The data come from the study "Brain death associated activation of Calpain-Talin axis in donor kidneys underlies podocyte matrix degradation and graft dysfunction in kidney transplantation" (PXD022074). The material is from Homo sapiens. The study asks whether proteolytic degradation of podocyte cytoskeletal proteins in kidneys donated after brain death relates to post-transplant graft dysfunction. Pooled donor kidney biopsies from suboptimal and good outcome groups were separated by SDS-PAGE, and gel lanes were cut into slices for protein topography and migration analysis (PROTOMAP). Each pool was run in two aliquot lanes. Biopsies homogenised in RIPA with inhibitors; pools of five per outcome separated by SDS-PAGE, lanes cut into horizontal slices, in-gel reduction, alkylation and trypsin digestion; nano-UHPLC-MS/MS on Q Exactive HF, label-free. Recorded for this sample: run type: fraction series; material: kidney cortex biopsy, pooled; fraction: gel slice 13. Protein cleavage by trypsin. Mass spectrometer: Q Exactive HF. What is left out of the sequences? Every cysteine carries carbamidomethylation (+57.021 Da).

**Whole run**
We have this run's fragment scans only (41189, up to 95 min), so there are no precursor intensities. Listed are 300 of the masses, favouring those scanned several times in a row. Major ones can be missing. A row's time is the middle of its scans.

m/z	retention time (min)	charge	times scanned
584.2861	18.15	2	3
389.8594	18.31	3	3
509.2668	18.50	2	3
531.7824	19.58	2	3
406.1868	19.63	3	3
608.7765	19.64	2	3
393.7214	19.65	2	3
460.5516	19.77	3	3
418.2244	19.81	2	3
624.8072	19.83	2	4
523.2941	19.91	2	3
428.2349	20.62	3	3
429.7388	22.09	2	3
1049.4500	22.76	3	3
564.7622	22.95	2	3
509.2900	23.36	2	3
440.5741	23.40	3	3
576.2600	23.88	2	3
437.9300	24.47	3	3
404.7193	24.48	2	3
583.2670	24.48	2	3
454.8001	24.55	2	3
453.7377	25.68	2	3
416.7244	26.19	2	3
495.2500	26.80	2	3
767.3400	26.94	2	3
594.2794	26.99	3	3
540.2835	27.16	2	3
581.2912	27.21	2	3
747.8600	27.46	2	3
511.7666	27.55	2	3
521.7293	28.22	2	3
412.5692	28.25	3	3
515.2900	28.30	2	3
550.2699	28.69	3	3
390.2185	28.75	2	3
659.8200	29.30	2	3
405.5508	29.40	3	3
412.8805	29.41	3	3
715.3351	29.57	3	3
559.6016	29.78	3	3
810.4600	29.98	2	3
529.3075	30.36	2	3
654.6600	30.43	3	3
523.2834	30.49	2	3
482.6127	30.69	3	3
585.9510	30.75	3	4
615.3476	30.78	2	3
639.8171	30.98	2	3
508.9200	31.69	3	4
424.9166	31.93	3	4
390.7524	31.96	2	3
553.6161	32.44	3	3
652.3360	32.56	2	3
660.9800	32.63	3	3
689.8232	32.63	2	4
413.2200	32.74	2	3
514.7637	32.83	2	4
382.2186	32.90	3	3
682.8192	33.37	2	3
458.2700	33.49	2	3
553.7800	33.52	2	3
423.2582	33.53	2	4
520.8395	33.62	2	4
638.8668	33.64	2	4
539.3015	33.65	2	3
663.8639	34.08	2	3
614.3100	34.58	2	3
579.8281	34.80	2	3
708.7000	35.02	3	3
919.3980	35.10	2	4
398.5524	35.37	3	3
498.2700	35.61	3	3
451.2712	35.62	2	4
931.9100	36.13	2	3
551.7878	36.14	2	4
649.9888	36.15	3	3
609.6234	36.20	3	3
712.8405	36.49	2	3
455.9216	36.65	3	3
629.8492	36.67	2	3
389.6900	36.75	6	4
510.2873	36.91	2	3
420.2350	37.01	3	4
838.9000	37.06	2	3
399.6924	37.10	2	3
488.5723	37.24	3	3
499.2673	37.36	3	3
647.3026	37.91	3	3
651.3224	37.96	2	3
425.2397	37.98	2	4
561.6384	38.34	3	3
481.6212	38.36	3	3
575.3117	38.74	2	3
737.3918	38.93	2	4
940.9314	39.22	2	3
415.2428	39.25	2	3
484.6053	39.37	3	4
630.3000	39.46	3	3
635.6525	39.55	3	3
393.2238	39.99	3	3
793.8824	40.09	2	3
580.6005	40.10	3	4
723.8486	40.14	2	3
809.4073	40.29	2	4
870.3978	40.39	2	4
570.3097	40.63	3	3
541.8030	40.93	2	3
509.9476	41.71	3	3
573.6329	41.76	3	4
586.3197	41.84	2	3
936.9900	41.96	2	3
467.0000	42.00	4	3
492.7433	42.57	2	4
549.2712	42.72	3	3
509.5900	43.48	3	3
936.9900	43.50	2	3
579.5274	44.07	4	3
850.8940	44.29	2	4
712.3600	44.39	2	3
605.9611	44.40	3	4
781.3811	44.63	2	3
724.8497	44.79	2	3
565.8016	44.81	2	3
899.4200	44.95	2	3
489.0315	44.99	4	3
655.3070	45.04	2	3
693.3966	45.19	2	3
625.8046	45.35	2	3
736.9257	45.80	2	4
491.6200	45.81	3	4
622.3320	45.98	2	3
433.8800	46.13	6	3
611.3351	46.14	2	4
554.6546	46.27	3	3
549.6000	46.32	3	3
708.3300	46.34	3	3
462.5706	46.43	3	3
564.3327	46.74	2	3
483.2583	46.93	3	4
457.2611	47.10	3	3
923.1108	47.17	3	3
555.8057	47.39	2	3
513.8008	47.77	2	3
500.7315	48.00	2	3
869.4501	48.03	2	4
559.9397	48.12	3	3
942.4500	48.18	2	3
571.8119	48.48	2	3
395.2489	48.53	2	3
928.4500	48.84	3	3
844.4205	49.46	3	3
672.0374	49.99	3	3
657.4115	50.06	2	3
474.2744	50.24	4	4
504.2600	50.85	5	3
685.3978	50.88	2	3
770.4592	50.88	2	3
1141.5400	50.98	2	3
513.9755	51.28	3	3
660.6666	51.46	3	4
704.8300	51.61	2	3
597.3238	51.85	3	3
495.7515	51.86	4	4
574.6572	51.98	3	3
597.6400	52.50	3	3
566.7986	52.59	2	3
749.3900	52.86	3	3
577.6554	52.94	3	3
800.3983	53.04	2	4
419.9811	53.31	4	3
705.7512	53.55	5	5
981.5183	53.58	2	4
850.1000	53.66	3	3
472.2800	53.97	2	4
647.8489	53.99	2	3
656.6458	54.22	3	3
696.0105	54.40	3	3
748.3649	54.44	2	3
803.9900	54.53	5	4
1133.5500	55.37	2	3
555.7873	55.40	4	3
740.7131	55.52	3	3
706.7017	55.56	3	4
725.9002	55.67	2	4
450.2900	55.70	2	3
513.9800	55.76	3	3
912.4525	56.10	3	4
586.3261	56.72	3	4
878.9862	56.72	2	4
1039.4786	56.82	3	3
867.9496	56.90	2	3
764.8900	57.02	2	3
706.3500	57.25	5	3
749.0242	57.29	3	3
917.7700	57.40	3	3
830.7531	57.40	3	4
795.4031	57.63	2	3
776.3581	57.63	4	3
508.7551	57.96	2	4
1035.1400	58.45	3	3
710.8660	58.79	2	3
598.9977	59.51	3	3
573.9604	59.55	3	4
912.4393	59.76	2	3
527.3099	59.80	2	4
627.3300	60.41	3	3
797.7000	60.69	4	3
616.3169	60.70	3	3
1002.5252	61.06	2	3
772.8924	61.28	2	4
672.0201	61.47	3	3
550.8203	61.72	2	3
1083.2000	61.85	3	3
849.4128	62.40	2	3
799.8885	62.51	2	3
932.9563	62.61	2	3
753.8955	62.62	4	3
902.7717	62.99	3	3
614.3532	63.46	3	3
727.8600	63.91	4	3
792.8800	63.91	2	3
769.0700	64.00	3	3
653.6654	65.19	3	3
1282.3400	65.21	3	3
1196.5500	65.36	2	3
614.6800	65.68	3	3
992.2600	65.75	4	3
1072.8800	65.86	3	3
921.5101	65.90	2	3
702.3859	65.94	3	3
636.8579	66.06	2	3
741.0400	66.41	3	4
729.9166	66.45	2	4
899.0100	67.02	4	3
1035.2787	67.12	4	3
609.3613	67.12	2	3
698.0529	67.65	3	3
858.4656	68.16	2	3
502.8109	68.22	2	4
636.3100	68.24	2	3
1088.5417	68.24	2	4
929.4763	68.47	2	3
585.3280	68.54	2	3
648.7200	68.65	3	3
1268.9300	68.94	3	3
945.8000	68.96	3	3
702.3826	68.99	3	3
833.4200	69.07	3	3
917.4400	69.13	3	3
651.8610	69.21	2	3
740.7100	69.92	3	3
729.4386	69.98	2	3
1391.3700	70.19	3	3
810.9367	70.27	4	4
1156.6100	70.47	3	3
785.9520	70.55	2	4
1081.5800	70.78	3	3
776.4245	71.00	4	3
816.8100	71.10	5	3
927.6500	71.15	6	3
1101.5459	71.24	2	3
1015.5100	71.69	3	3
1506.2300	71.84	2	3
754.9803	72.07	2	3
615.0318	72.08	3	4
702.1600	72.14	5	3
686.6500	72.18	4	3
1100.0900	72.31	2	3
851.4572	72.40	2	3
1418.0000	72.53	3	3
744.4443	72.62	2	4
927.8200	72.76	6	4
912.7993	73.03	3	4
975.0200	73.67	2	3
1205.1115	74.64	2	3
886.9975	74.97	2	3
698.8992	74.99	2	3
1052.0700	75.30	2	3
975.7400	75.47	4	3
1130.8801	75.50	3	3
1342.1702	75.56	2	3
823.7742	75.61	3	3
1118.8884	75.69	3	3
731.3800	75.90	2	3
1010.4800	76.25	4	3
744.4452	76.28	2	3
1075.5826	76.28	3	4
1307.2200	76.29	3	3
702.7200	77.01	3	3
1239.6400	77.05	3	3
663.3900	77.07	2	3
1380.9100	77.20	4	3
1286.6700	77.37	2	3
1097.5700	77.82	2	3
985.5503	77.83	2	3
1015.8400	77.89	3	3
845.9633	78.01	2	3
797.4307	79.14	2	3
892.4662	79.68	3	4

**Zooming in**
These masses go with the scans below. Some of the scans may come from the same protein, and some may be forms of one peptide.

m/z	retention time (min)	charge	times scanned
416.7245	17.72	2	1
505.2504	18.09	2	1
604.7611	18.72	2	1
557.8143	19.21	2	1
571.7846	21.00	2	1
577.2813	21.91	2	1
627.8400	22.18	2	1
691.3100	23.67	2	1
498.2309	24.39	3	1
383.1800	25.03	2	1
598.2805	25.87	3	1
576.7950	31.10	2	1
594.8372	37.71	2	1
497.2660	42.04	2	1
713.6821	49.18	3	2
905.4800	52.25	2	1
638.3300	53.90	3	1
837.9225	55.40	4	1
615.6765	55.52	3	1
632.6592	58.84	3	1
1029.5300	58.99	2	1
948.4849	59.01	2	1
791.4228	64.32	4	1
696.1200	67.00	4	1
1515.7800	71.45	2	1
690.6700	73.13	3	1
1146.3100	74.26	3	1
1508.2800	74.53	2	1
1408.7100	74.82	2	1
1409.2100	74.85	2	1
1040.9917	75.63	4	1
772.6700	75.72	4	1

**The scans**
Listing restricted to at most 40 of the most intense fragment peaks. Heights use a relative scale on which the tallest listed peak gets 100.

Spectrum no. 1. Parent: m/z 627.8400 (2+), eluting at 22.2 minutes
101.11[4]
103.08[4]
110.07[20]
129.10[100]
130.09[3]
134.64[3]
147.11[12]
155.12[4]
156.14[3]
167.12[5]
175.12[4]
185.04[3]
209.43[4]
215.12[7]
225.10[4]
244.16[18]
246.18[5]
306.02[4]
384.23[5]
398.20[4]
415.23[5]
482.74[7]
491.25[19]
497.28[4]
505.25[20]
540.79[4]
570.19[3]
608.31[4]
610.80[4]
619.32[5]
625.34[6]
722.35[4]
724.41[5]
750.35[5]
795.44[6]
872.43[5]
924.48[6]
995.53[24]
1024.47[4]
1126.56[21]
Proposed peptide: KMAEAVQNHVK (prob. 90%)
From: Thioredoxin reductase 2, mitochondrial (TXNRD2, Q9NNW7)
Ions assigned:
101.11: a(1)
110.07: immonium H
129.10: y(1)-H2O
130.09: y(1)-NH3
147.11: y(1)
246.18: y(2)
497.28: y(4)
505.25: b(9)²⁺
608.31: y(5)-NH3
619.32: precursor-NH3²⁺
625.34: y(5)
724.41: y(6)
795.44: y(7)
872.43: b(8)
924.48: y(8)
995.53: y(9)
1126.56: y(10)

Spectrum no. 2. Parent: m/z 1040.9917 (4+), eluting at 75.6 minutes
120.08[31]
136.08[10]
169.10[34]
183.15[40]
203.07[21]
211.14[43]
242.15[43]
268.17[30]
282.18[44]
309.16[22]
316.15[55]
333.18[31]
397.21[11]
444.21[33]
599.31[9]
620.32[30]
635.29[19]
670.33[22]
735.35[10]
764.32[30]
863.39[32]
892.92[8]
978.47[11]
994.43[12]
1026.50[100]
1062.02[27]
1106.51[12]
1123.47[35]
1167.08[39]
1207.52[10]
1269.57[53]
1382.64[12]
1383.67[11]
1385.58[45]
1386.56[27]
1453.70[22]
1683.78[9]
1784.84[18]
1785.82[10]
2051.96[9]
Proposed peptide: SDLQPPNYYEVMEFDPLAPAVTTEAIYEEIDAHQHK (prob. 90%)
From: TOM1-like protein 1 (TOM1L1, O75674)
Ions assigned:
120.08: immonium F
136.08: immonium Y
169.10: internal-AP
183.15: internal-PL-CO
203.07: b(2)
211.14: internal-PL
242.15: internal-LQ
268.17: internal-PAV
282.18: internal-PLA
309.16: internal-PPN
316.15: b(3)
397.21: internal-DPLA
444.21: b(4)
620.32: y(5)
635.29: y(10)²⁺
735.35: y(6)
764.32: internal-PPNYYE
892.92: y(15)²⁺
1026.50: y(18)²⁺
1062.02: y(19)²⁺
1106.51: y(9)
1167.08: y(21)²⁺
1207.52: b(10)
1269.57: y(10)
1382.64: y(11)
1453.70: y(12)
1683.78: y(14)
1784.84: y(15)
2051.96: y(18)

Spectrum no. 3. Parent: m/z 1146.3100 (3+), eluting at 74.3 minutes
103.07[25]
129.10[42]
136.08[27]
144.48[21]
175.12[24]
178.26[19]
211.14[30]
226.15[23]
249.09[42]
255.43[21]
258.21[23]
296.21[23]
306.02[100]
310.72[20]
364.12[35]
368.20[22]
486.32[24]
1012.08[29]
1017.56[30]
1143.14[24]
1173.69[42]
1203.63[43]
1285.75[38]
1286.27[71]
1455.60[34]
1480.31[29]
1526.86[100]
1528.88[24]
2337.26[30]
Proposed peptide: M(ox)TDLTSSIPKPLLPVGN(deam)KPLIWYPLNLLER at M+1 (prob. 80%); M(ox)TDLTSSIPKPLLPVGNKPLIWYPLNLLER at M+2 (prob. 10%)
Either deamidation, or the instrument picked a heavier isotope.
From: Translation initiation factor eIF2B subunit gamma (EIF2B3, Q9NR50)
Ions assigned for the first candidate:
136.08: immonium Y
175.12: y(1)
211.14: internal-IP
249.09: b(2)
364.12: b(3)
1012.08: y(17)²⁺
1017.56: y(8)
1173.69: y(20)²⁺
1203.63: y(9)
1286.27: y(22)²⁺
1526.86: y(12)

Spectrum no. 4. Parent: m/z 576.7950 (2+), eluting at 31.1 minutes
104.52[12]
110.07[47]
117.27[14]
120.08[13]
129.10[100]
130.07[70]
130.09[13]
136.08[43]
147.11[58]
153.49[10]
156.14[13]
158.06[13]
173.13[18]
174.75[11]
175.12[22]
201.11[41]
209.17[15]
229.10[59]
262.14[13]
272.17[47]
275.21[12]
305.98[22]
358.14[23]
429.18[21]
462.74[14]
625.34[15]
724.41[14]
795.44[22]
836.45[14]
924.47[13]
Relative to scan 1, this peptide measures about 102.09 Da lighter. Recurring here: that scan's y(1), y(5), y(6), y(7) and y(8).
Proposed peptide: (+26)-MAEAVQNHVK (prob. 85%)
From: Thioredoxin reductase 2, mitochondrial (TXNRD2, Q9NNW7)
Ions assigned:
110.07: immonium H
129.10: y(1)-H2O
130.07: a(1)
130.09: y(1)-NH3
147.11: y(1)
158.06: b(1)
201.11: a(2)
229.10: b(2)
358.14: b(3)
429.18: b(4)
625.34: y(5)
724.41: y(6)
795.44: y(7)
924.47: y(8)

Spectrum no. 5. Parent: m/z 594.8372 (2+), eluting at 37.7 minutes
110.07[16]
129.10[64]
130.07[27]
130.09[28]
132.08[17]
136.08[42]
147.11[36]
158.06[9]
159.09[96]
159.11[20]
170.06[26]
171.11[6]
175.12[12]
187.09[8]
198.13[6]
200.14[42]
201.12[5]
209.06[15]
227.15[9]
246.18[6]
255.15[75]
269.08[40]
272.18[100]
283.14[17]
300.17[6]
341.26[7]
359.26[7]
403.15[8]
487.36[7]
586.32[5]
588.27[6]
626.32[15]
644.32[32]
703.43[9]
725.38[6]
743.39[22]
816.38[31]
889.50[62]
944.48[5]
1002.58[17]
Proposed peptide: WLGESEKLVK (prob. 99%)
From: Vacuolar protein sorting-associated protein 4B (VPS4B, O75351) (or a close relative)
Ions assigned:
129.10: y(1)-H2O
130.09: y(1)-NH3
147.11: y(1)
159.09: immonium W
246.18: y(2)
272.18: a(2)
300.17: b(2)
341.26: y(3)-H2O
359.26: y(3)
403.15: internal-GESE
487.36: y(4)
586.32: precursor-NH3²⁺
703.43: y(6)
889.50: y(8)
1002.58: y(9)

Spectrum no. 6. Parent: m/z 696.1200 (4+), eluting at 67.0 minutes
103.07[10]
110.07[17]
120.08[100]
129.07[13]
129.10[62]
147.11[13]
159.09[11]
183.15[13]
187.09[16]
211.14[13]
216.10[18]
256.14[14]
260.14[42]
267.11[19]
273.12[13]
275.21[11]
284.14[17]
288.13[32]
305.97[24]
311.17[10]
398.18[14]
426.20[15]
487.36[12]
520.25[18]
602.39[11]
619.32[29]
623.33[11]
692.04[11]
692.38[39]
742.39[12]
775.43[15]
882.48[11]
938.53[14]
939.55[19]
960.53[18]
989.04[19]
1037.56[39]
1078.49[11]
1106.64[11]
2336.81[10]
Proposed peptide: TWSQGFPGGVDVSEVKEVYLDLVKK at M+1 (prob. 85%)
From: TOM1-like protein 1 (TOM1L1, O75674)
Ions assigned:
120.08: immonium F
129.10: y(1)-H2O
147.11: y(1)
159.09: immonium W
216.10: internal-SQ
260.14: a(2)
273.12: internal-SQG
275.21: y(2)
288.13: b(2)
311.17: internal-PGGV
426.20: internal-PGGVD
487.36: y(4)
602.39: y(5)
692.04: y(19)³⁺
692.38: y(19)³⁺+i
882.48: y(15)²⁺
960.53: y(17)²⁺
989.04: y(18)²⁺
1037.56: y(19)²⁺
1106.64: y(9)

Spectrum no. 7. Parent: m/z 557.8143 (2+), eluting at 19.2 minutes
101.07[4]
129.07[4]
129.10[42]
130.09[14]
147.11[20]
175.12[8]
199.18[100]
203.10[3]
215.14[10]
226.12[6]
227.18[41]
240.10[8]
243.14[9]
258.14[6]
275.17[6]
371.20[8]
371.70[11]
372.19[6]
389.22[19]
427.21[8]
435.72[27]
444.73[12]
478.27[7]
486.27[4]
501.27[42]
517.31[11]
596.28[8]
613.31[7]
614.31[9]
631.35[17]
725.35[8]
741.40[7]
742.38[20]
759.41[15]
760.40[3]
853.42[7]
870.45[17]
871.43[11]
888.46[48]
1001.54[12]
Proposed peptide: ILEQNKNQK (prob. 99%)
From: TOM1-like protein 1 (TOM1L1, O75674)
Ions assigned:
101.07: immonium Q
129.10: y(1)-H2O
130.09: y(1)-NH3
147.11: y(1)
199.18: a(2)
227.18: b(2)
258.14: y(2)-NH3
275.17: y(2)
371.70: y(6)-NH3²⁺
372.19: y(3)-NH3
389.22: y(3)
435.72: y(7)-H2O²⁺
444.73: y(7)²⁺
501.27: y(8)²⁺
517.31: y(4)
631.35: y(5)
742.38: y(6)-NH3
759.41: y(6)
870.45: y(7)-H2O
871.43: y(7)-NH3
888.46: y(7)
1001.54: y(8)

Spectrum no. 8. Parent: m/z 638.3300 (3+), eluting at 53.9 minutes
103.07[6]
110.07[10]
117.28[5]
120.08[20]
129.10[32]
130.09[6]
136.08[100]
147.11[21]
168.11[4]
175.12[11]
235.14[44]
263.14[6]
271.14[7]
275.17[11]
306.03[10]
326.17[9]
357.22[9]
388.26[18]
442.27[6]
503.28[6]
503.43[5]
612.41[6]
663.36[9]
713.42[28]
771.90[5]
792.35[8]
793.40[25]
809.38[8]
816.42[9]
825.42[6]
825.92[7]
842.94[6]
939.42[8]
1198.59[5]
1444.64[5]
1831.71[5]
Proposed peptide: YVEERDFIM(ox)PLDLGAK at M+1 (prob. 99%)
From: D-2-hydroxyglutarate dehydrogenase, mitochondrial (D2HGDH, Q8N465)
Ions assigned:
120.08: immonium F
129.10: y(1)-H2O
130.09: y(1)-NH3
136.08: immonium Y
147.11: y(1)
235.14: a(2)
263.14: b(2)
275.17: y(3)
326.17: internal-PLD
357.22: y(7)²⁺
388.26: y(4)
503.28: y(5)
713.42: y(7)
792.35: b(6)
816.42: y(14)-H2O²⁺
825.42: y(14)²⁺
825.92: y(14)²⁺+i
939.42: b(7)

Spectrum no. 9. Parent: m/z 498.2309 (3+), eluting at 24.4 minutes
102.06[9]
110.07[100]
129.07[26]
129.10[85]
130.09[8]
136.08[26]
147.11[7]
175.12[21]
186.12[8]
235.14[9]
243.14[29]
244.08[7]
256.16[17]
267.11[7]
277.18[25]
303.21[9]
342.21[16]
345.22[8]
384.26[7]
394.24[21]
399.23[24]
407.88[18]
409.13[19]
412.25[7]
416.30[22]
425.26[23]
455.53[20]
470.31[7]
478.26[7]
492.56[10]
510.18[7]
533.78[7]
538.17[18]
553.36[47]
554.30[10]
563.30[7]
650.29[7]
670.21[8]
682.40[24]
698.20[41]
Proposed peptide: (pyro)-QCHECIEHIRK (prob. 99%)
From: Probable serine carboxypeptidase CPVL (CPVL, Q9H3G5)
Ions assigned:
102.06: immonium E
110.07: immonium H
129.10: y(1)-H2O
130.09: y(1)-NH3
147.11: y(1)
244.08: a(2)
267.11: internal-HE
277.18: y(4)²⁺
303.21: y(2)
407.88: y(9)³⁺
409.13: b(3)
416.30: y(3)
478.26: y(7)²⁺
492.56: precursor-NH3³⁺
510.18: a(4)
533.78: y(8)-H2O²⁺
538.17: b(4)
553.36: y(4)
670.21: a(5)
682.40: y(5)
698.20: b(5)

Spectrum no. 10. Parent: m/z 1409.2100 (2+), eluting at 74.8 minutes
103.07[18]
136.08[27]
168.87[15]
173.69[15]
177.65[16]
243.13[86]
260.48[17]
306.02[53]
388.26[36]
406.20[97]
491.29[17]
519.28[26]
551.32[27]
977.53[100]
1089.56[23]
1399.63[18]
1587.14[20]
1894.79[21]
Proposed peptide: LEYILTQTYDIEDLQPESLYGLAK at M+2 (prob. 40%); LEYILTQ(deam)TYDIEDLQPESLYGLAK at M+1 (prob. 25%); LEYILTQTYDIEDLQ(deam)PESLYGLAK at M+1 (prob. 25%)
Either deamidation, or the instrument picked a heavier isotope.
From: Cyclic GMP-AMP phosphodiesterase SMPDL3A (SMPDL3A, Q92484)
Ions assigned for the first candidate:
136.08: immonium Y
243.13: b(2)
388.26: y(4)
406.20: b(3)
491.29: a(4)
519.28: b(4)
551.32: y(5)
977.53: y(9)

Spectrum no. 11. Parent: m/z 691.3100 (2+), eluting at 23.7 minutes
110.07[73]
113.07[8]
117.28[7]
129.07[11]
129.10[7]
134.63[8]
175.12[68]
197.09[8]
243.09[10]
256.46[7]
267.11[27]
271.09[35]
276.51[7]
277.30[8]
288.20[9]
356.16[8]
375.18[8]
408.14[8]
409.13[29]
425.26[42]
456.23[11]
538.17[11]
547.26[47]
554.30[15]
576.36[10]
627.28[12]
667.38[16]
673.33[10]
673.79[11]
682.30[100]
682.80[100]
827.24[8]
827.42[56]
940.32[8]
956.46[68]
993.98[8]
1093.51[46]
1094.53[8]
Proposed peptide: QCHECIEHIR (prob. 99%)
From: Probable serine carboxypeptidase CPVL (CPVL, Q9H3G5)
Ions assigned:
110.07: immonium H
175.12: y(1)
267.11: internal-HE
271.09: b(2)-H2O
288.20: y(2)
408.14: b(3)-H2O
409.13: b(3)-NH3
425.26: y(3)
538.17: b(4)-NH3
547.26: y(8)²⁺
554.30: y(4)
627.28: y(9)²⁺
667.38: y(5)
682.30: precursor-H2O²⁺
682.80: precursor-NH3²⁺
827.42: y(6)
940.32: b(7)-NH3
956.46: y(7)
1093.51: y(8)

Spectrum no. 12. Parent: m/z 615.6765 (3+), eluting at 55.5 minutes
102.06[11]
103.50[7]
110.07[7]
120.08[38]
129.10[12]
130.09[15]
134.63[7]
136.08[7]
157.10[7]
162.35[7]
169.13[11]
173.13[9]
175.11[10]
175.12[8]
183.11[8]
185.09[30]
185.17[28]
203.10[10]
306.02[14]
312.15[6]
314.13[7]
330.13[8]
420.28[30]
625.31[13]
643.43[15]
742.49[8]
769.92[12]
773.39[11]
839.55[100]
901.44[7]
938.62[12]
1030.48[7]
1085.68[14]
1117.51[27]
Proposed peptide: TTEAEEVFVPVLNIKR (prob. 90%)
From: Exopolyphosphatase PRUNE1 (PRUNE1, Q86TP1)
Ions assigned:
102.06: immonium E
120.08: immonium F
175.11: a(2)
175.12: y(1)
185.09: b(2)-H2O
203.10: b(2)
314.13: b(3)-H2O
330.13: internal-EAE
420.28: y(7)²⁺
643.43: y(5)
742.49: y(6)
839.55: y(7)
938.62: y(8)
1085.68: y(9)

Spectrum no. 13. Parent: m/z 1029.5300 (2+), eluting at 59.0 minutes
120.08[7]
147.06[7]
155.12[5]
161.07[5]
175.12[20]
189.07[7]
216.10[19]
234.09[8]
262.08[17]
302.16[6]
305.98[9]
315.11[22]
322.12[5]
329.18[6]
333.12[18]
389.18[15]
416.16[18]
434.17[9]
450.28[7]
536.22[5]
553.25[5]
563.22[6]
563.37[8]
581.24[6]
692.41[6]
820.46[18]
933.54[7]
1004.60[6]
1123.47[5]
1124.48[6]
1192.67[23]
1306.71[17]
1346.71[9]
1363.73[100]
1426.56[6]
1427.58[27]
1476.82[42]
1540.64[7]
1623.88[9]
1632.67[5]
Proposed peptide: M(ox)SATFIGNNTAIQELFKR at M+1 (prob. 85%)
From: Tubulin beta-8 chain (TUBB8, Q3ZCM7)
Ions assigned:
120.08: immonium F
175.12: y(1)
450.28: y(3)
536.22: b(5)-H2O
563.37: y(4)
692.41: y(5)
820.46: y(6)
933.54: y(7)
1004.60: y(8)
1124.48: b(11)

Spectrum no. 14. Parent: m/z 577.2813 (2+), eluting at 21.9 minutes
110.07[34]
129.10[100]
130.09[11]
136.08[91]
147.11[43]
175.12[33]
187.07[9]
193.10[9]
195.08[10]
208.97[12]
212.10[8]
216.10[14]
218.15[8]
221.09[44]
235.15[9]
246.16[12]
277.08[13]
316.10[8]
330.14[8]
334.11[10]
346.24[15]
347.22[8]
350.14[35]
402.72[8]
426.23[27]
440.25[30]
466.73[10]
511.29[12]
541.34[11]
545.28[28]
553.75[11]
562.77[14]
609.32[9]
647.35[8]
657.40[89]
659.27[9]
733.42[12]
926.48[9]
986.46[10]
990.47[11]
Proposed peptide: YGEM(ox)PVDKAK (prob. 99%)
From: Scaffold protein ILK (ILK, Q13418)
Ions assigned:
129.10: y(1)-H2O
130.09: y(1)-NH3
136.08: immonium Y
147.11: y(1)
187.07: internal-GE
193.10: a(2)
218.15: y(2)
221.09: b(2)
277.08: internal-EM(ox)
316.10: internal-GEM(ox)-H2O
334.11: internal-GEM(ox)
346.24: y(3)
350.14: b(3)
402.72: y(7)²⁺
440.25: internal-PVDK
511.29: internal-PVDKA
545.28: precursor-CH4SO²⁺
657.40: y(6)
990.47: y(9)

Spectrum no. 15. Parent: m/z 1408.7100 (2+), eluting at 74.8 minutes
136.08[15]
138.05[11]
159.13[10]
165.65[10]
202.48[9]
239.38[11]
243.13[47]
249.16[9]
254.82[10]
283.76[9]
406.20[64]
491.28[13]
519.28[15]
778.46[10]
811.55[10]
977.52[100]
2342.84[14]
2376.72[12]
Proposed peptide: LEYILTQTYDIEDLQPESLYGLAK at M+1 (prob. 30%); LEYILTQ(deam)TYDIEDLQPESLYGLAK (prob. 15%); LEYILTQTYDIEDLQ(deam)PESLYGLAK (prob. 15%)
Either deamidation, or the instrument picked a heavier isotope.
From: Cyclic GMP-AMP phosphodiesterase SMPDL3A (SMPDL3A, Q92484), if the peptide is right
Ions assigned for the first candidate:
136.08: immonium Y
243.13: b(2)
406.20: b(3)
519.28: b(4)
977.52: y(9)

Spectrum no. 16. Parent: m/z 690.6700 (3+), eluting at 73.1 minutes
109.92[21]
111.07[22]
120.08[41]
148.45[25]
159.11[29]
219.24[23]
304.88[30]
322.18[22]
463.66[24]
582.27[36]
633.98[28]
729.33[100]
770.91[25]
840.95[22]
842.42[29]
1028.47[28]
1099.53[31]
Proposed peptide: DKEQDLLQAGELFMEFR at M+1 (prob. 75%); DKEQDLLQ(deam)AGELFMEFR (prob. 10%); DKEQ(deam)DLLQAGELFMEFR (prob. 5%)
Either deamidation, or the instrument picked a heavier isotope.
From: 7-alpha-hydroxycholest-4-en-3-one 12-alpha-hydroxylase (CYP8B1, Q9UNU6)
Ions assigned for the first candidate:
120.08: immonium F
322.18: y(2)
582.27: y(4)
729.33: b(6)
842.42: b(7)
1028.47: y(8)
1099.53: y(9)

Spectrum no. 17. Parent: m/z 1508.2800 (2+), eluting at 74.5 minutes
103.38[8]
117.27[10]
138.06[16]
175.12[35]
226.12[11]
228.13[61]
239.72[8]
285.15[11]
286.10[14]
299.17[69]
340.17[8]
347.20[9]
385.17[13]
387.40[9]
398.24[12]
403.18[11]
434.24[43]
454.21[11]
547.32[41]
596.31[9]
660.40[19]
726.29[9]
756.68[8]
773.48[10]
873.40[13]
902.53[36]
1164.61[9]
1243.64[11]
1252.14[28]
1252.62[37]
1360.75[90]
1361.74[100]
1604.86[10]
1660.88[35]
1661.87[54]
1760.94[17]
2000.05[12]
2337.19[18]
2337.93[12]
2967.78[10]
Proposed peptide: NLAVNPQGGN(deam)TGMVGGSVPVFDEIILSTAR at M+1 (prob. 40%); NLAVNPQGGNTGMVGGSVPVFDEIILSTAR at M+2 (prob. 40%); NLAVNPQ(deam)GGNTGMVGGSVPVFDEIILSTAR at M+1 (prob. 5%)
Either deamidation, or the instrument picked a heavier isotope.
From: D-2-hydroxyglutarate dehydrogenase, mitochondrial (D2HGDH, Q8N465)
Ions assigned for the first candidate:
175.12: y(1)
226.12: internal-PQ
228.13: b(2)
285.15: internal-AVN
299.17: b(3)
347.20: y(3)
398.24: b(4)
434.24: y(4)
547.32: y(5)
660.40: y(6)
773.48: y(7)
902.53: y(8)
1164.61: y(10)
1252.14: y(25)²⁺
1360.75: y(12)
1361.74: y(12)+i
1660.88: y(16)

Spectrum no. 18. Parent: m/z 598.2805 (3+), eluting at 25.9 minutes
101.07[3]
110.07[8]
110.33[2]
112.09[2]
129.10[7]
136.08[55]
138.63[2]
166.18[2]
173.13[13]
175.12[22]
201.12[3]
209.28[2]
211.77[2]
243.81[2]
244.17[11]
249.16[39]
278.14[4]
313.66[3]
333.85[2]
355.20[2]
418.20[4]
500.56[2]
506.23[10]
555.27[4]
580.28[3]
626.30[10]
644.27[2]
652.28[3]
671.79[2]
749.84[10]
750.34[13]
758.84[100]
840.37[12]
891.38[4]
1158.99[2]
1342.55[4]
Proposed peptide: IYPSREEYEAHQDR (prob. 90%)
From: E3 ubiquitin-protein ligase RING1 (RING1, Q06587)
Ions assigned:
101.07: immonium Q
110.07: immonium H
112.09: immonium R-NH3
136.08: immonium Y
175.12: y(1)
249.16: a(2)
278.14: y(4)²⁺
313.66: y(5)²⁺
418.20: y(3)
506.23: y(12)³⁺
555.27: y(4)
626.30: y(5)
749.84: y(12)-H2O²⁺
750.34: y(12)-NH3²⁺
758.84: y(12)²⁺
840.37: y(13)²⁺

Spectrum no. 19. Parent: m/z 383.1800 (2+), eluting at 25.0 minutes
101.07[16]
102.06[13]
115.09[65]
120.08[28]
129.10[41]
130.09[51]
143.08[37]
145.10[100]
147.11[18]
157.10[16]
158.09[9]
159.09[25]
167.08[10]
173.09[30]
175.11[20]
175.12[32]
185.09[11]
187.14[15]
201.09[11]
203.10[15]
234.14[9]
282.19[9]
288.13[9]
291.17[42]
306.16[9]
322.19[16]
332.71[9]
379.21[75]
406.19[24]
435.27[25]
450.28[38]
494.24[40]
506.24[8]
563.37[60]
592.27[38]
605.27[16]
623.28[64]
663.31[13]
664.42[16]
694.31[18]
Proposed peptide: AAEDGFR (prob. 99%)
From: Protein kinase C and casein kinase substrate in neurons protein 3 (PACSIN3, Q9UKS6)
Ions assigned:
102.06: immonium E
115.09: a(2)
120.08: immonium F
143.08: b(2)
158.09: y(1)-NH3
322.19: y(2)
379.21: y(3)
494.24: y(4)
605.27: y(5)-H2O
623.28: y(5)
694.31: y(6)

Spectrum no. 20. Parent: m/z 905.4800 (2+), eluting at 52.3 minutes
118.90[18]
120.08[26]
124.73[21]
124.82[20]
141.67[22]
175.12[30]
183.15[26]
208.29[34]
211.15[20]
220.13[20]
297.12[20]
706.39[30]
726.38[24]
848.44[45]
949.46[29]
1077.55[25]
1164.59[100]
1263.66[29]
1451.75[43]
Proposed peptide: LPFSTVSKQDLAAFER at M+1 (prob. 99%)
From: D-2-hydroxyglutarate dehydrogenase, mitochondrial (D2HGDH, Q8N465)
Ions assigned:
120.08: immonium F
175.12: y(1)
183.15: a(2)
211.15: b(2)
706.39: y(6)
726.38: y(13)²⁺
848.44: y(15)²⁺
949.46: y(8)
1077.55: y(9)
1164.59: y(10)
1263.66: y(11)
1451.75: y(13)

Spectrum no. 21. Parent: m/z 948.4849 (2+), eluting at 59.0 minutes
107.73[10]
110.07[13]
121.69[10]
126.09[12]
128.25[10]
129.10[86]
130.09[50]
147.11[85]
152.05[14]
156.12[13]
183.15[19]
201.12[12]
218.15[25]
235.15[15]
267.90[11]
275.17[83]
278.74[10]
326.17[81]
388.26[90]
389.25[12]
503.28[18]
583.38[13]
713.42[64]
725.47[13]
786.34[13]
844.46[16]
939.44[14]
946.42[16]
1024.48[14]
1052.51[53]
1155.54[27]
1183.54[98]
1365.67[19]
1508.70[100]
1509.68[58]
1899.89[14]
Proposed peptide: YVEERDFIMPLDLGAK (prob. 99%)
From: D-2-hydroxyglutarate dehydrogenase, mitochondrial (D2HGDH, Q8N465)
Ions assigned:
129.10: y(1)-H2O
130.09: y(1)-NH3
147.11: y(1)
201.12: y(2)-NH3
218.15: y(2)
235.15: a(2)
275.17: y(3)
326.17: internal-PLD
388.26: y(4)
503.28: y(5)
713.42: y(7)
844.46: y(8)
1052.51: b(8)
1155.54: a(9)
1183.54: b(9)
1508.70: b(12)

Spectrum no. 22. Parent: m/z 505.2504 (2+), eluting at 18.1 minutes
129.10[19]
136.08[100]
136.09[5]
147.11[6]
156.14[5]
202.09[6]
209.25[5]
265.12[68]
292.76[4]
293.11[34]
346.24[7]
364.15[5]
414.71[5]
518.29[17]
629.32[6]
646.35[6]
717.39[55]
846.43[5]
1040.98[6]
Proposed peptide: YEAQGDKAK (prob. 99%)
From: Vacuolar protein sorting-associated protein 4B (VPS4B, O75351)
Ions assigned:
129.10: y(1)-H2O
136.08: immonium Y
147.11: y(1)
265.12: a(2)
293.11: b(2)
346.24: y(3)
364.15: b(3)
414.71: y(8)-H2O²⁺
518.29: y(5)
629.32: y(6)-NH3
646.35: y(6)
717.39: y(7)
846.43: y(8)

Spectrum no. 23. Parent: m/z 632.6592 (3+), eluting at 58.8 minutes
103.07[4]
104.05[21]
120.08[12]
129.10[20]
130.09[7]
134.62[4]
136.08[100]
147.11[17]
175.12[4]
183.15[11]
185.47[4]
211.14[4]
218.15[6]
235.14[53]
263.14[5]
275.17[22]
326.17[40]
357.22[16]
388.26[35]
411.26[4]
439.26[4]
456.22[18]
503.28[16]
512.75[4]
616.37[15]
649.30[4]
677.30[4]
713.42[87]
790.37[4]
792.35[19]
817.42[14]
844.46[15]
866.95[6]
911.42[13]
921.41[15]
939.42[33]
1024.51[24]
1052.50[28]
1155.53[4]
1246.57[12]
The same neutral mass as scan 21, in a different charge state and at about the same time. Shared peaks include scan 21's b(8), y(1), y(2), y(3), y(4), y(5), y(7) and y(8).
Proposed peptide: YVEERDFIMPLDLGAK (prob. 99%)
From: D-2-hydroxyglutarate dehydrogenase, mitochondrial (D2HGDH, Q8N465)
Ions assigned:
104.05: immonium M
120.08: immonium F
129.10: y(1)-H2O
130.09: y(1)-NH3
136.08: immonium Y
147.11: y(1)
183.15: internal-PL-CO
211.14: internal-PL
218.15: y(2)
235.14: a(2)
263.14: b(2)
275.17: y(3)
326.17: internal-PLD
357.22: y(7)²⁺
388.26: y(4)
503.28: y(5)
616.37: y(6)
713.42: y(7)
792.35: b(6)
817.42: y(14)²⁺
844.46: y(8)
866.95: y(15)²⁺
911.42: a(7)
921.41: b(7)-H2O
939.42: b(7)
1024.51: a(8)
1052.50: b(8)

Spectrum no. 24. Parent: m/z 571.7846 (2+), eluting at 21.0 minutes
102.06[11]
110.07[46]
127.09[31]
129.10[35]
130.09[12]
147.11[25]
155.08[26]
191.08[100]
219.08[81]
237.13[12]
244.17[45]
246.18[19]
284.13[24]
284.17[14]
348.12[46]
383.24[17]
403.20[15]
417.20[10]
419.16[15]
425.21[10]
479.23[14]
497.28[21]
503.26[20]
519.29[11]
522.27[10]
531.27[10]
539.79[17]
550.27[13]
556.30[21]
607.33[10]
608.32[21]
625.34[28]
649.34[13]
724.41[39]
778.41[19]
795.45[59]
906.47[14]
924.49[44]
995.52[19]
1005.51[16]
Against scan 4, the neutral mass is about 10.02 Da lighter. Recurring here: that scan's y(1), y(5), y(6), y(7) and y(8). Moved by the same mass: that scan's b(2) to 219.08, b(3) to 348.12, b(4) to 419.16.
Proposed peptide: M(ox)AEAVQNHVK (prob. 99%)
From: Thioredoxin reductase 2, mitochondrial (TXNRD2, Q9NNW7)
Ions assigned:
102.06: immonium E
110.07: immonium H
129.10: y(1)-H2O
130.09: y(1)-NH3
147.11: y(1)
155.08: b(2)-CH4SO
191.08: a(2)
219.08: b(2)
237.13: internal-HV
246.18: y(2)
284.13: b(3)-CH4SO
348.12: b(3)
383.24: y(3)
419.16: b(4)
479.23: internal-VQNH
497.28: y(4)
539.79: precursor-CH4SO²⁺
608.32: y(5)-NH3
625.34: y(5)
724.41: y(6)
795.45: y(7)
906.47: y(8)-H2O
924.49: y(8)
995.52: y(9)

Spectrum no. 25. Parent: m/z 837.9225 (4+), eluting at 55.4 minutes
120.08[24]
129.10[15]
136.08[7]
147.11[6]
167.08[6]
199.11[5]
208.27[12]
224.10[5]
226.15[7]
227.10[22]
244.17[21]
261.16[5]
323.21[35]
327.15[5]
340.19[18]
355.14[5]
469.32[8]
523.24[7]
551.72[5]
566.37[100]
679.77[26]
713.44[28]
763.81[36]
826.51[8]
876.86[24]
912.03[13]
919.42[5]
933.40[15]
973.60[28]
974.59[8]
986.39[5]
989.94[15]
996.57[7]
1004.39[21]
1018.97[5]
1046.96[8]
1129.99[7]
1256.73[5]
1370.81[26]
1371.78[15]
Proposed peptide: no reliable match

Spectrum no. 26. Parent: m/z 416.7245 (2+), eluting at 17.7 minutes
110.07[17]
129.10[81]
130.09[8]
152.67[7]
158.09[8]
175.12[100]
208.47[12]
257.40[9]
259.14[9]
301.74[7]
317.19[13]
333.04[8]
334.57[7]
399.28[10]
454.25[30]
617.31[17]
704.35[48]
Proposed peptide: KSYHAAR (prob. 99%)
From: Protein kinase C and casein kinase substrate in neurons protein 3 (PACSIN3, Q9UKS6)
Ions assigned:
110.07: immonium H
158.09: y(1)-NH3
175.12: y(1)
317.19: y(3)
454.25: y(4)
617.31: y(5)
704.35: y(6)

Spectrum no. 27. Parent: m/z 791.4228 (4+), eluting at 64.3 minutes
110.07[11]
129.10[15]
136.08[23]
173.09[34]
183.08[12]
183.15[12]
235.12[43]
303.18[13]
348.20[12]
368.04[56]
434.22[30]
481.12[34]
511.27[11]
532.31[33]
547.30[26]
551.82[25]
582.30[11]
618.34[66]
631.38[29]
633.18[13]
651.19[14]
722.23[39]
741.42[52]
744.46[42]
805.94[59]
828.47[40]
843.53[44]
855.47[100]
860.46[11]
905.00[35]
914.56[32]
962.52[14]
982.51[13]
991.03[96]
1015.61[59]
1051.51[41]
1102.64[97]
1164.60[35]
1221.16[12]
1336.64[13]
Proposed peptide: EATSVPHIYAIGDVVEGRPELTPIAIMAGR (prob. 90%)
From: Thioredoxin reductase 2, mitochondrial (TXNRD2, Q9NNW7)
Ions assigned:
110.07: immonium H
136.08: immonium Y
173.09: a(2)
183.08: b(2)-H2O
235.12: internal-PH
303.18: y(3)
348.20: internal-PHI
434.22: y(4)
547.30: y(5)
618.34: y(6)
741.42: y(14)²⁺
805.94: y(15)²⁺
828.47: y(8)
855.47: y(16)²⁺
905.00: y(17)²⁺
962.52: y(18)²⁺
982.51: y(19)-NH3²⁺
991.03: y(19)²⁺
1051.51: b(10)-H2O
1221.16: y(23)²⁺
1336.64: b(13)-H2O

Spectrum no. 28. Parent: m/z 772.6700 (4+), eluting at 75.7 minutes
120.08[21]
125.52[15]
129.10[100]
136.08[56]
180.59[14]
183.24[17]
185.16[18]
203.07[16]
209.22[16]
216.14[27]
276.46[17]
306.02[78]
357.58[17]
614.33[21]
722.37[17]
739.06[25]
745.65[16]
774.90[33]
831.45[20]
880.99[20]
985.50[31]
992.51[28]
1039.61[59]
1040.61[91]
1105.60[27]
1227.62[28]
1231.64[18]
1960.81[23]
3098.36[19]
Proposed peptide: YGSLHGTVLGLEVVLADGTVLDCLTSLRK at M+1 (prob. 90%)
From: D-2-hydroxyglutarate dehydrogenase, mitochondrial (D2HGDH, Q8N465)
Ions assigned:
129.10: y(1)-H2O
136.08: immonium Y
614.33: b(12)²⁺
774.90: y(14)²⁺
831.45: y(15)²⁺
880.99: y(16)²⁺
985.50: b(10)
992.51: y(8)
1105.60: y(9)
1227.62: b(12)

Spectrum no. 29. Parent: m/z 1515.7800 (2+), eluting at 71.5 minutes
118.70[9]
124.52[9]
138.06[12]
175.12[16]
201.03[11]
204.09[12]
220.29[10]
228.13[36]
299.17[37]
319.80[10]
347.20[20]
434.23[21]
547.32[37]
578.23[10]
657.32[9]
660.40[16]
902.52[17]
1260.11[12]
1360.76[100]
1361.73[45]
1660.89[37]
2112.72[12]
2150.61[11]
Proposed peptide: NLAVNPQGGNTGM(ox)VGGSVPVFDEIILSTAR at M+1 (prob. 60%); NLAVNPQGGN(deam)TGM(ox)VGGSVPVFDEIILSTAR (prob. 20%)
Either deamidation, or the instrument picked a heavier isotope.
From: D-2-hydroxyglutarate dehydrogenase, mitochondrial (D2HGDH, Q8N465), if the peptide is right
Ions assigned for the first candidate:
175.12: y(1)
228.13: b(2)
299.17: b(3)
347.20: y(3)
434.23: y(4)
547.32: y(5)
660.40: y(6)
1360.76: y(12)
1660.89: y(16)

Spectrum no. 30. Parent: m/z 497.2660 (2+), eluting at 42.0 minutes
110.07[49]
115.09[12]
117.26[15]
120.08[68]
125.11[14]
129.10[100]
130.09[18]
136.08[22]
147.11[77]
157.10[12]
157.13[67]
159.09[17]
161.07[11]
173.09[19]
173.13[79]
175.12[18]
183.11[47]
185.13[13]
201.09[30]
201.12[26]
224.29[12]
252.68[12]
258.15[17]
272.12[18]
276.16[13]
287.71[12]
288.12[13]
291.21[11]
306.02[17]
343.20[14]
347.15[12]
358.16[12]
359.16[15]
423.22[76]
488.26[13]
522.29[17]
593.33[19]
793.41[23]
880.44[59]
Proposed peptide: LSAEAVFEK (prob. 99%)
From: Exopolyphosphatase PRUNE1 (PRUNE1, Q86TP1)
Ions assigned:
120.08: immonium F
129.10: y(1)-H2O
130.09: y(1)-NH3
147.11: y(1)
173.09: internal-AE-CO
173.13: a(2)
183.11: b(2)-H2O
201.09: internal-AE
201.12: b(2)
258.15: y(2)-H2O
272.12: internal-AEA
276.16: y(2)
288.12: internal-SAE
359.16: internal-SAEA
423.22: y(3)
488.26: precursor-H2O²⁺
522.29: y(4)
593.33: y(5)
793.41: y(7)
880.44: y(8)

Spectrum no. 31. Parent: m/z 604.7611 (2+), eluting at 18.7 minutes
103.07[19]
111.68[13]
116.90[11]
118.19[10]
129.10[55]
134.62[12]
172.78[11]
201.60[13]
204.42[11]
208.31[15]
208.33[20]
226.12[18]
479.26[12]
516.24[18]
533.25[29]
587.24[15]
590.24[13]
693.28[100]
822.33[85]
Proposed peptide: SGNKECPTCR (prob. 90%)
From: E3 ubiquitin-protein ligase RING1 (RING1, Q06587) (or a close relative)
Ions assigned:
516.24: b(5)
533.25: y(4)
693.28: y(5)
822.33: y(6)

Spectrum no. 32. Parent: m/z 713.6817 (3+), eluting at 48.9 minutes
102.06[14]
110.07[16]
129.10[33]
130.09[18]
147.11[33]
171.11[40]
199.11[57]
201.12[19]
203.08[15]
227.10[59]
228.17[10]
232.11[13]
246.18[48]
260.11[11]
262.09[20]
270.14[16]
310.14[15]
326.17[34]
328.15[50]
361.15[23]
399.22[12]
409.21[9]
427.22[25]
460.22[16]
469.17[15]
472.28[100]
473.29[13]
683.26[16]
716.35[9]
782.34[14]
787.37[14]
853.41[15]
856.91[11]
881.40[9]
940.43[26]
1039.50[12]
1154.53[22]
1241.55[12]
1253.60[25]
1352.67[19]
Proposed peptide: TPEVTCVVVDVSHEDPEVK (prob. 99%)
From: Immunoglobulin gamma-1 heavy chain (P0DOX5) (or a close relative)
Ions assigned:
102.06: immonium E
110.07: immonium H
129.10: y(1)-H2O
130.09: y(1)-NH3
147.11: y(1)
171.11: a(2)
199.11: b(2)
201.12: internal-VT
227.10: internal-PE
228.17: y(2)-H2O
232.11: internal-CV-CO
246.18: y(2)
260.11: internal-CV
262.09: internal-TC
310.14: b(3)-H2O
326.17: internal-PEV
328.15: b(3)
361.15: internal-VTC
399.22: a(4)
409.21: b(4)-H2O
427.22: b(4)
460.22: internal-VTCV
469.17: internal-SHED
472.28: y(4)
716.35: y(6)
787.37: b(7)
853.41: y(7)
856.91: y(15)²⁺
940.43: y(8)
1039.50: y(9)
1154.53: y(10)
1253.60: y(11)
1352.67: y(12)

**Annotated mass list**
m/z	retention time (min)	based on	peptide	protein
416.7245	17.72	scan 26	KSYHAAR	PACSIN3
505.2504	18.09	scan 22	YEAQGDKAK	VPS4B
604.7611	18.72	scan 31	SGNKECPTCR	RING1 (or a close relative)
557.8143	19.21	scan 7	ILEQNKNQK	TOM1L1
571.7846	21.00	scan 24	M(ox)AEAVQNHVK	TXNRD2
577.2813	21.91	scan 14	YGEM(ox)PVDKAK	ILK
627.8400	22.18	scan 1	KMAEAVQNHVK	TXNRD2
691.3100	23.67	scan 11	QCHECIEHIR	CPVL
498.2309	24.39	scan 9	(pyro)-QCHECIEHIRK	CPVL
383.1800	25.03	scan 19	AAEDGFR	PACSIN3
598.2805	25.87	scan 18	IYPSREEYEAHQDR	RING1
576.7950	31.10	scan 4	(+26)-MAEAVQNHVK	TXNRD2
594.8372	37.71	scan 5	WLGESEKLVK	VPS4B (or a close relative)
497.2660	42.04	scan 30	LSAEAVFEK	PRUNE1
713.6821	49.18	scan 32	TPEVTCVVVDVSHEDPEVK	Immunoglobulin gamma-1 heavy chain (P0DOX5) (or a close relative)
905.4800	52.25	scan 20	LPFSTVSKQDLAAFER at M+1	D2HGDH
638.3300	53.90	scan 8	YVEERDFIM(ox)PLDLGAK at M+1	D2HGDH
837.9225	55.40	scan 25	unknown	-
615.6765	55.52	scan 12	TTEAEEVFVPVLNIKR	PRUNE1
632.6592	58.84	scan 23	YVEERDFIMPLDLGAK	D2HGDH
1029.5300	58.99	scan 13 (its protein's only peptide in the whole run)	M(ox)SATFIGNNTAIQELFKR at M+1	TUBB8 (rests on one peptide)
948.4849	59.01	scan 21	YVEERDFIMPLDLGAK	D2HGDH
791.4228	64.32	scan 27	EATSVPHIYAIGDVVEGRPELTPIAIMAGR	TXNRD2
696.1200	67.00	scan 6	TWSQGFPGGVDVSEVKEVYLDLVKK at M+1	TOM1L1
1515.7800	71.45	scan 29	NLAVNPQGGNTGM(ox)VGGSVPVFDEIILSTAR at M+1 (uncertain)	D2HGDH, if the peptide is right
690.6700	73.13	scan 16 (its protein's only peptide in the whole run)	DKEQDLLQAGELFMEFR at M+1 (uncertain)	CYP8B1 (rests on one peptide)
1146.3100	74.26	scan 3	M(ox)TDLTSSIPKPLLPVGN(deam)KPLIWYPLNLLER at M+1 (uncertain)	EIF2B3
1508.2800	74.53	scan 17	NLAVNPQGGN(deam)TGMVGGSVPVFDEIILSTAR at M+1 (uncertain)	D2HGDH
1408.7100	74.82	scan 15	LEYILTQTYDIEDLQPESLYGLAK at M+1 (only a guess)	SMPDL3A, if the peptide is right
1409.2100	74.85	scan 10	LEYILTQTYDIEDLQPESLYGLAK at M+2 (uncertain)	SMPDL3A
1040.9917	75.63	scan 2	SDLQPPNYYEVMEFDPLAPAVTTEAIYEEIDAHQHK	TOM1L1
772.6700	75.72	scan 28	YGSLHGTVLGLEVVLADGTVLDCLTSLRK at M+1	D2HGDH

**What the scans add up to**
- Scans 1, 4, 24 and 27: 3 peptides of Thioredoxin reductase 2, mitochondrial (TXNRD2, Q9NNW7). These scans cover residues 127-137 and 347-376 of its 524 residues.
- Scans 2, 6 and 7: 3 peptides of TOM1-like protein 1 (TOM1L1, O75674). These scans cover residues 125-149, 293-301 and 434-469 of its 476 residues.
- Scans 5 and 22: 2 peptides of Vacuolar protein sorting-associated protein 4B (VPS4B, O75351). These scans cover residues 47-55 and 208-217 of its 444 residues. 1 of the peptides could also come from a close relative.
- Scans 8, 17, 20, 21, 23 and 28: 4 peptides of D-2-hydroxyglutarate dehydrogenase, mitochondrial (D2HGDH, Q8N465). These scans cover residues 57-72, 123-152, 180-195 and 216-244 of its 521 residues. Scan 29 may belong here too.
- Scans 9 and 11: 2 peptides of Probable serine carboxypeptidase CPVL (CPVL, Q9H3G5). These scans cover residues 270-280 of its 476 residues.
- Scans 12 and 30: 2 peptides of Exopolyphosphatase PRUNE1 (PRUNE1, Q86TP1). These scans cover residues 45-60 and 428-436 of its 453 residues.
- Scans 18 and 31: 2 peptides of E3 ubiquitin-protein ligase RING1 (RING1, Q06587). These scans cover residues 79-88 and 110-123 of its 406 residues. 1 of the peptides could also come from a close relative.
- Scans 19 and 26: 2 peptides of Protein kinase C and casein kinase substrate in neurons protein 3 (PACSIN3, Q9UKS6). These scans cover residues 131-137 and 155-161 of its 424 residues.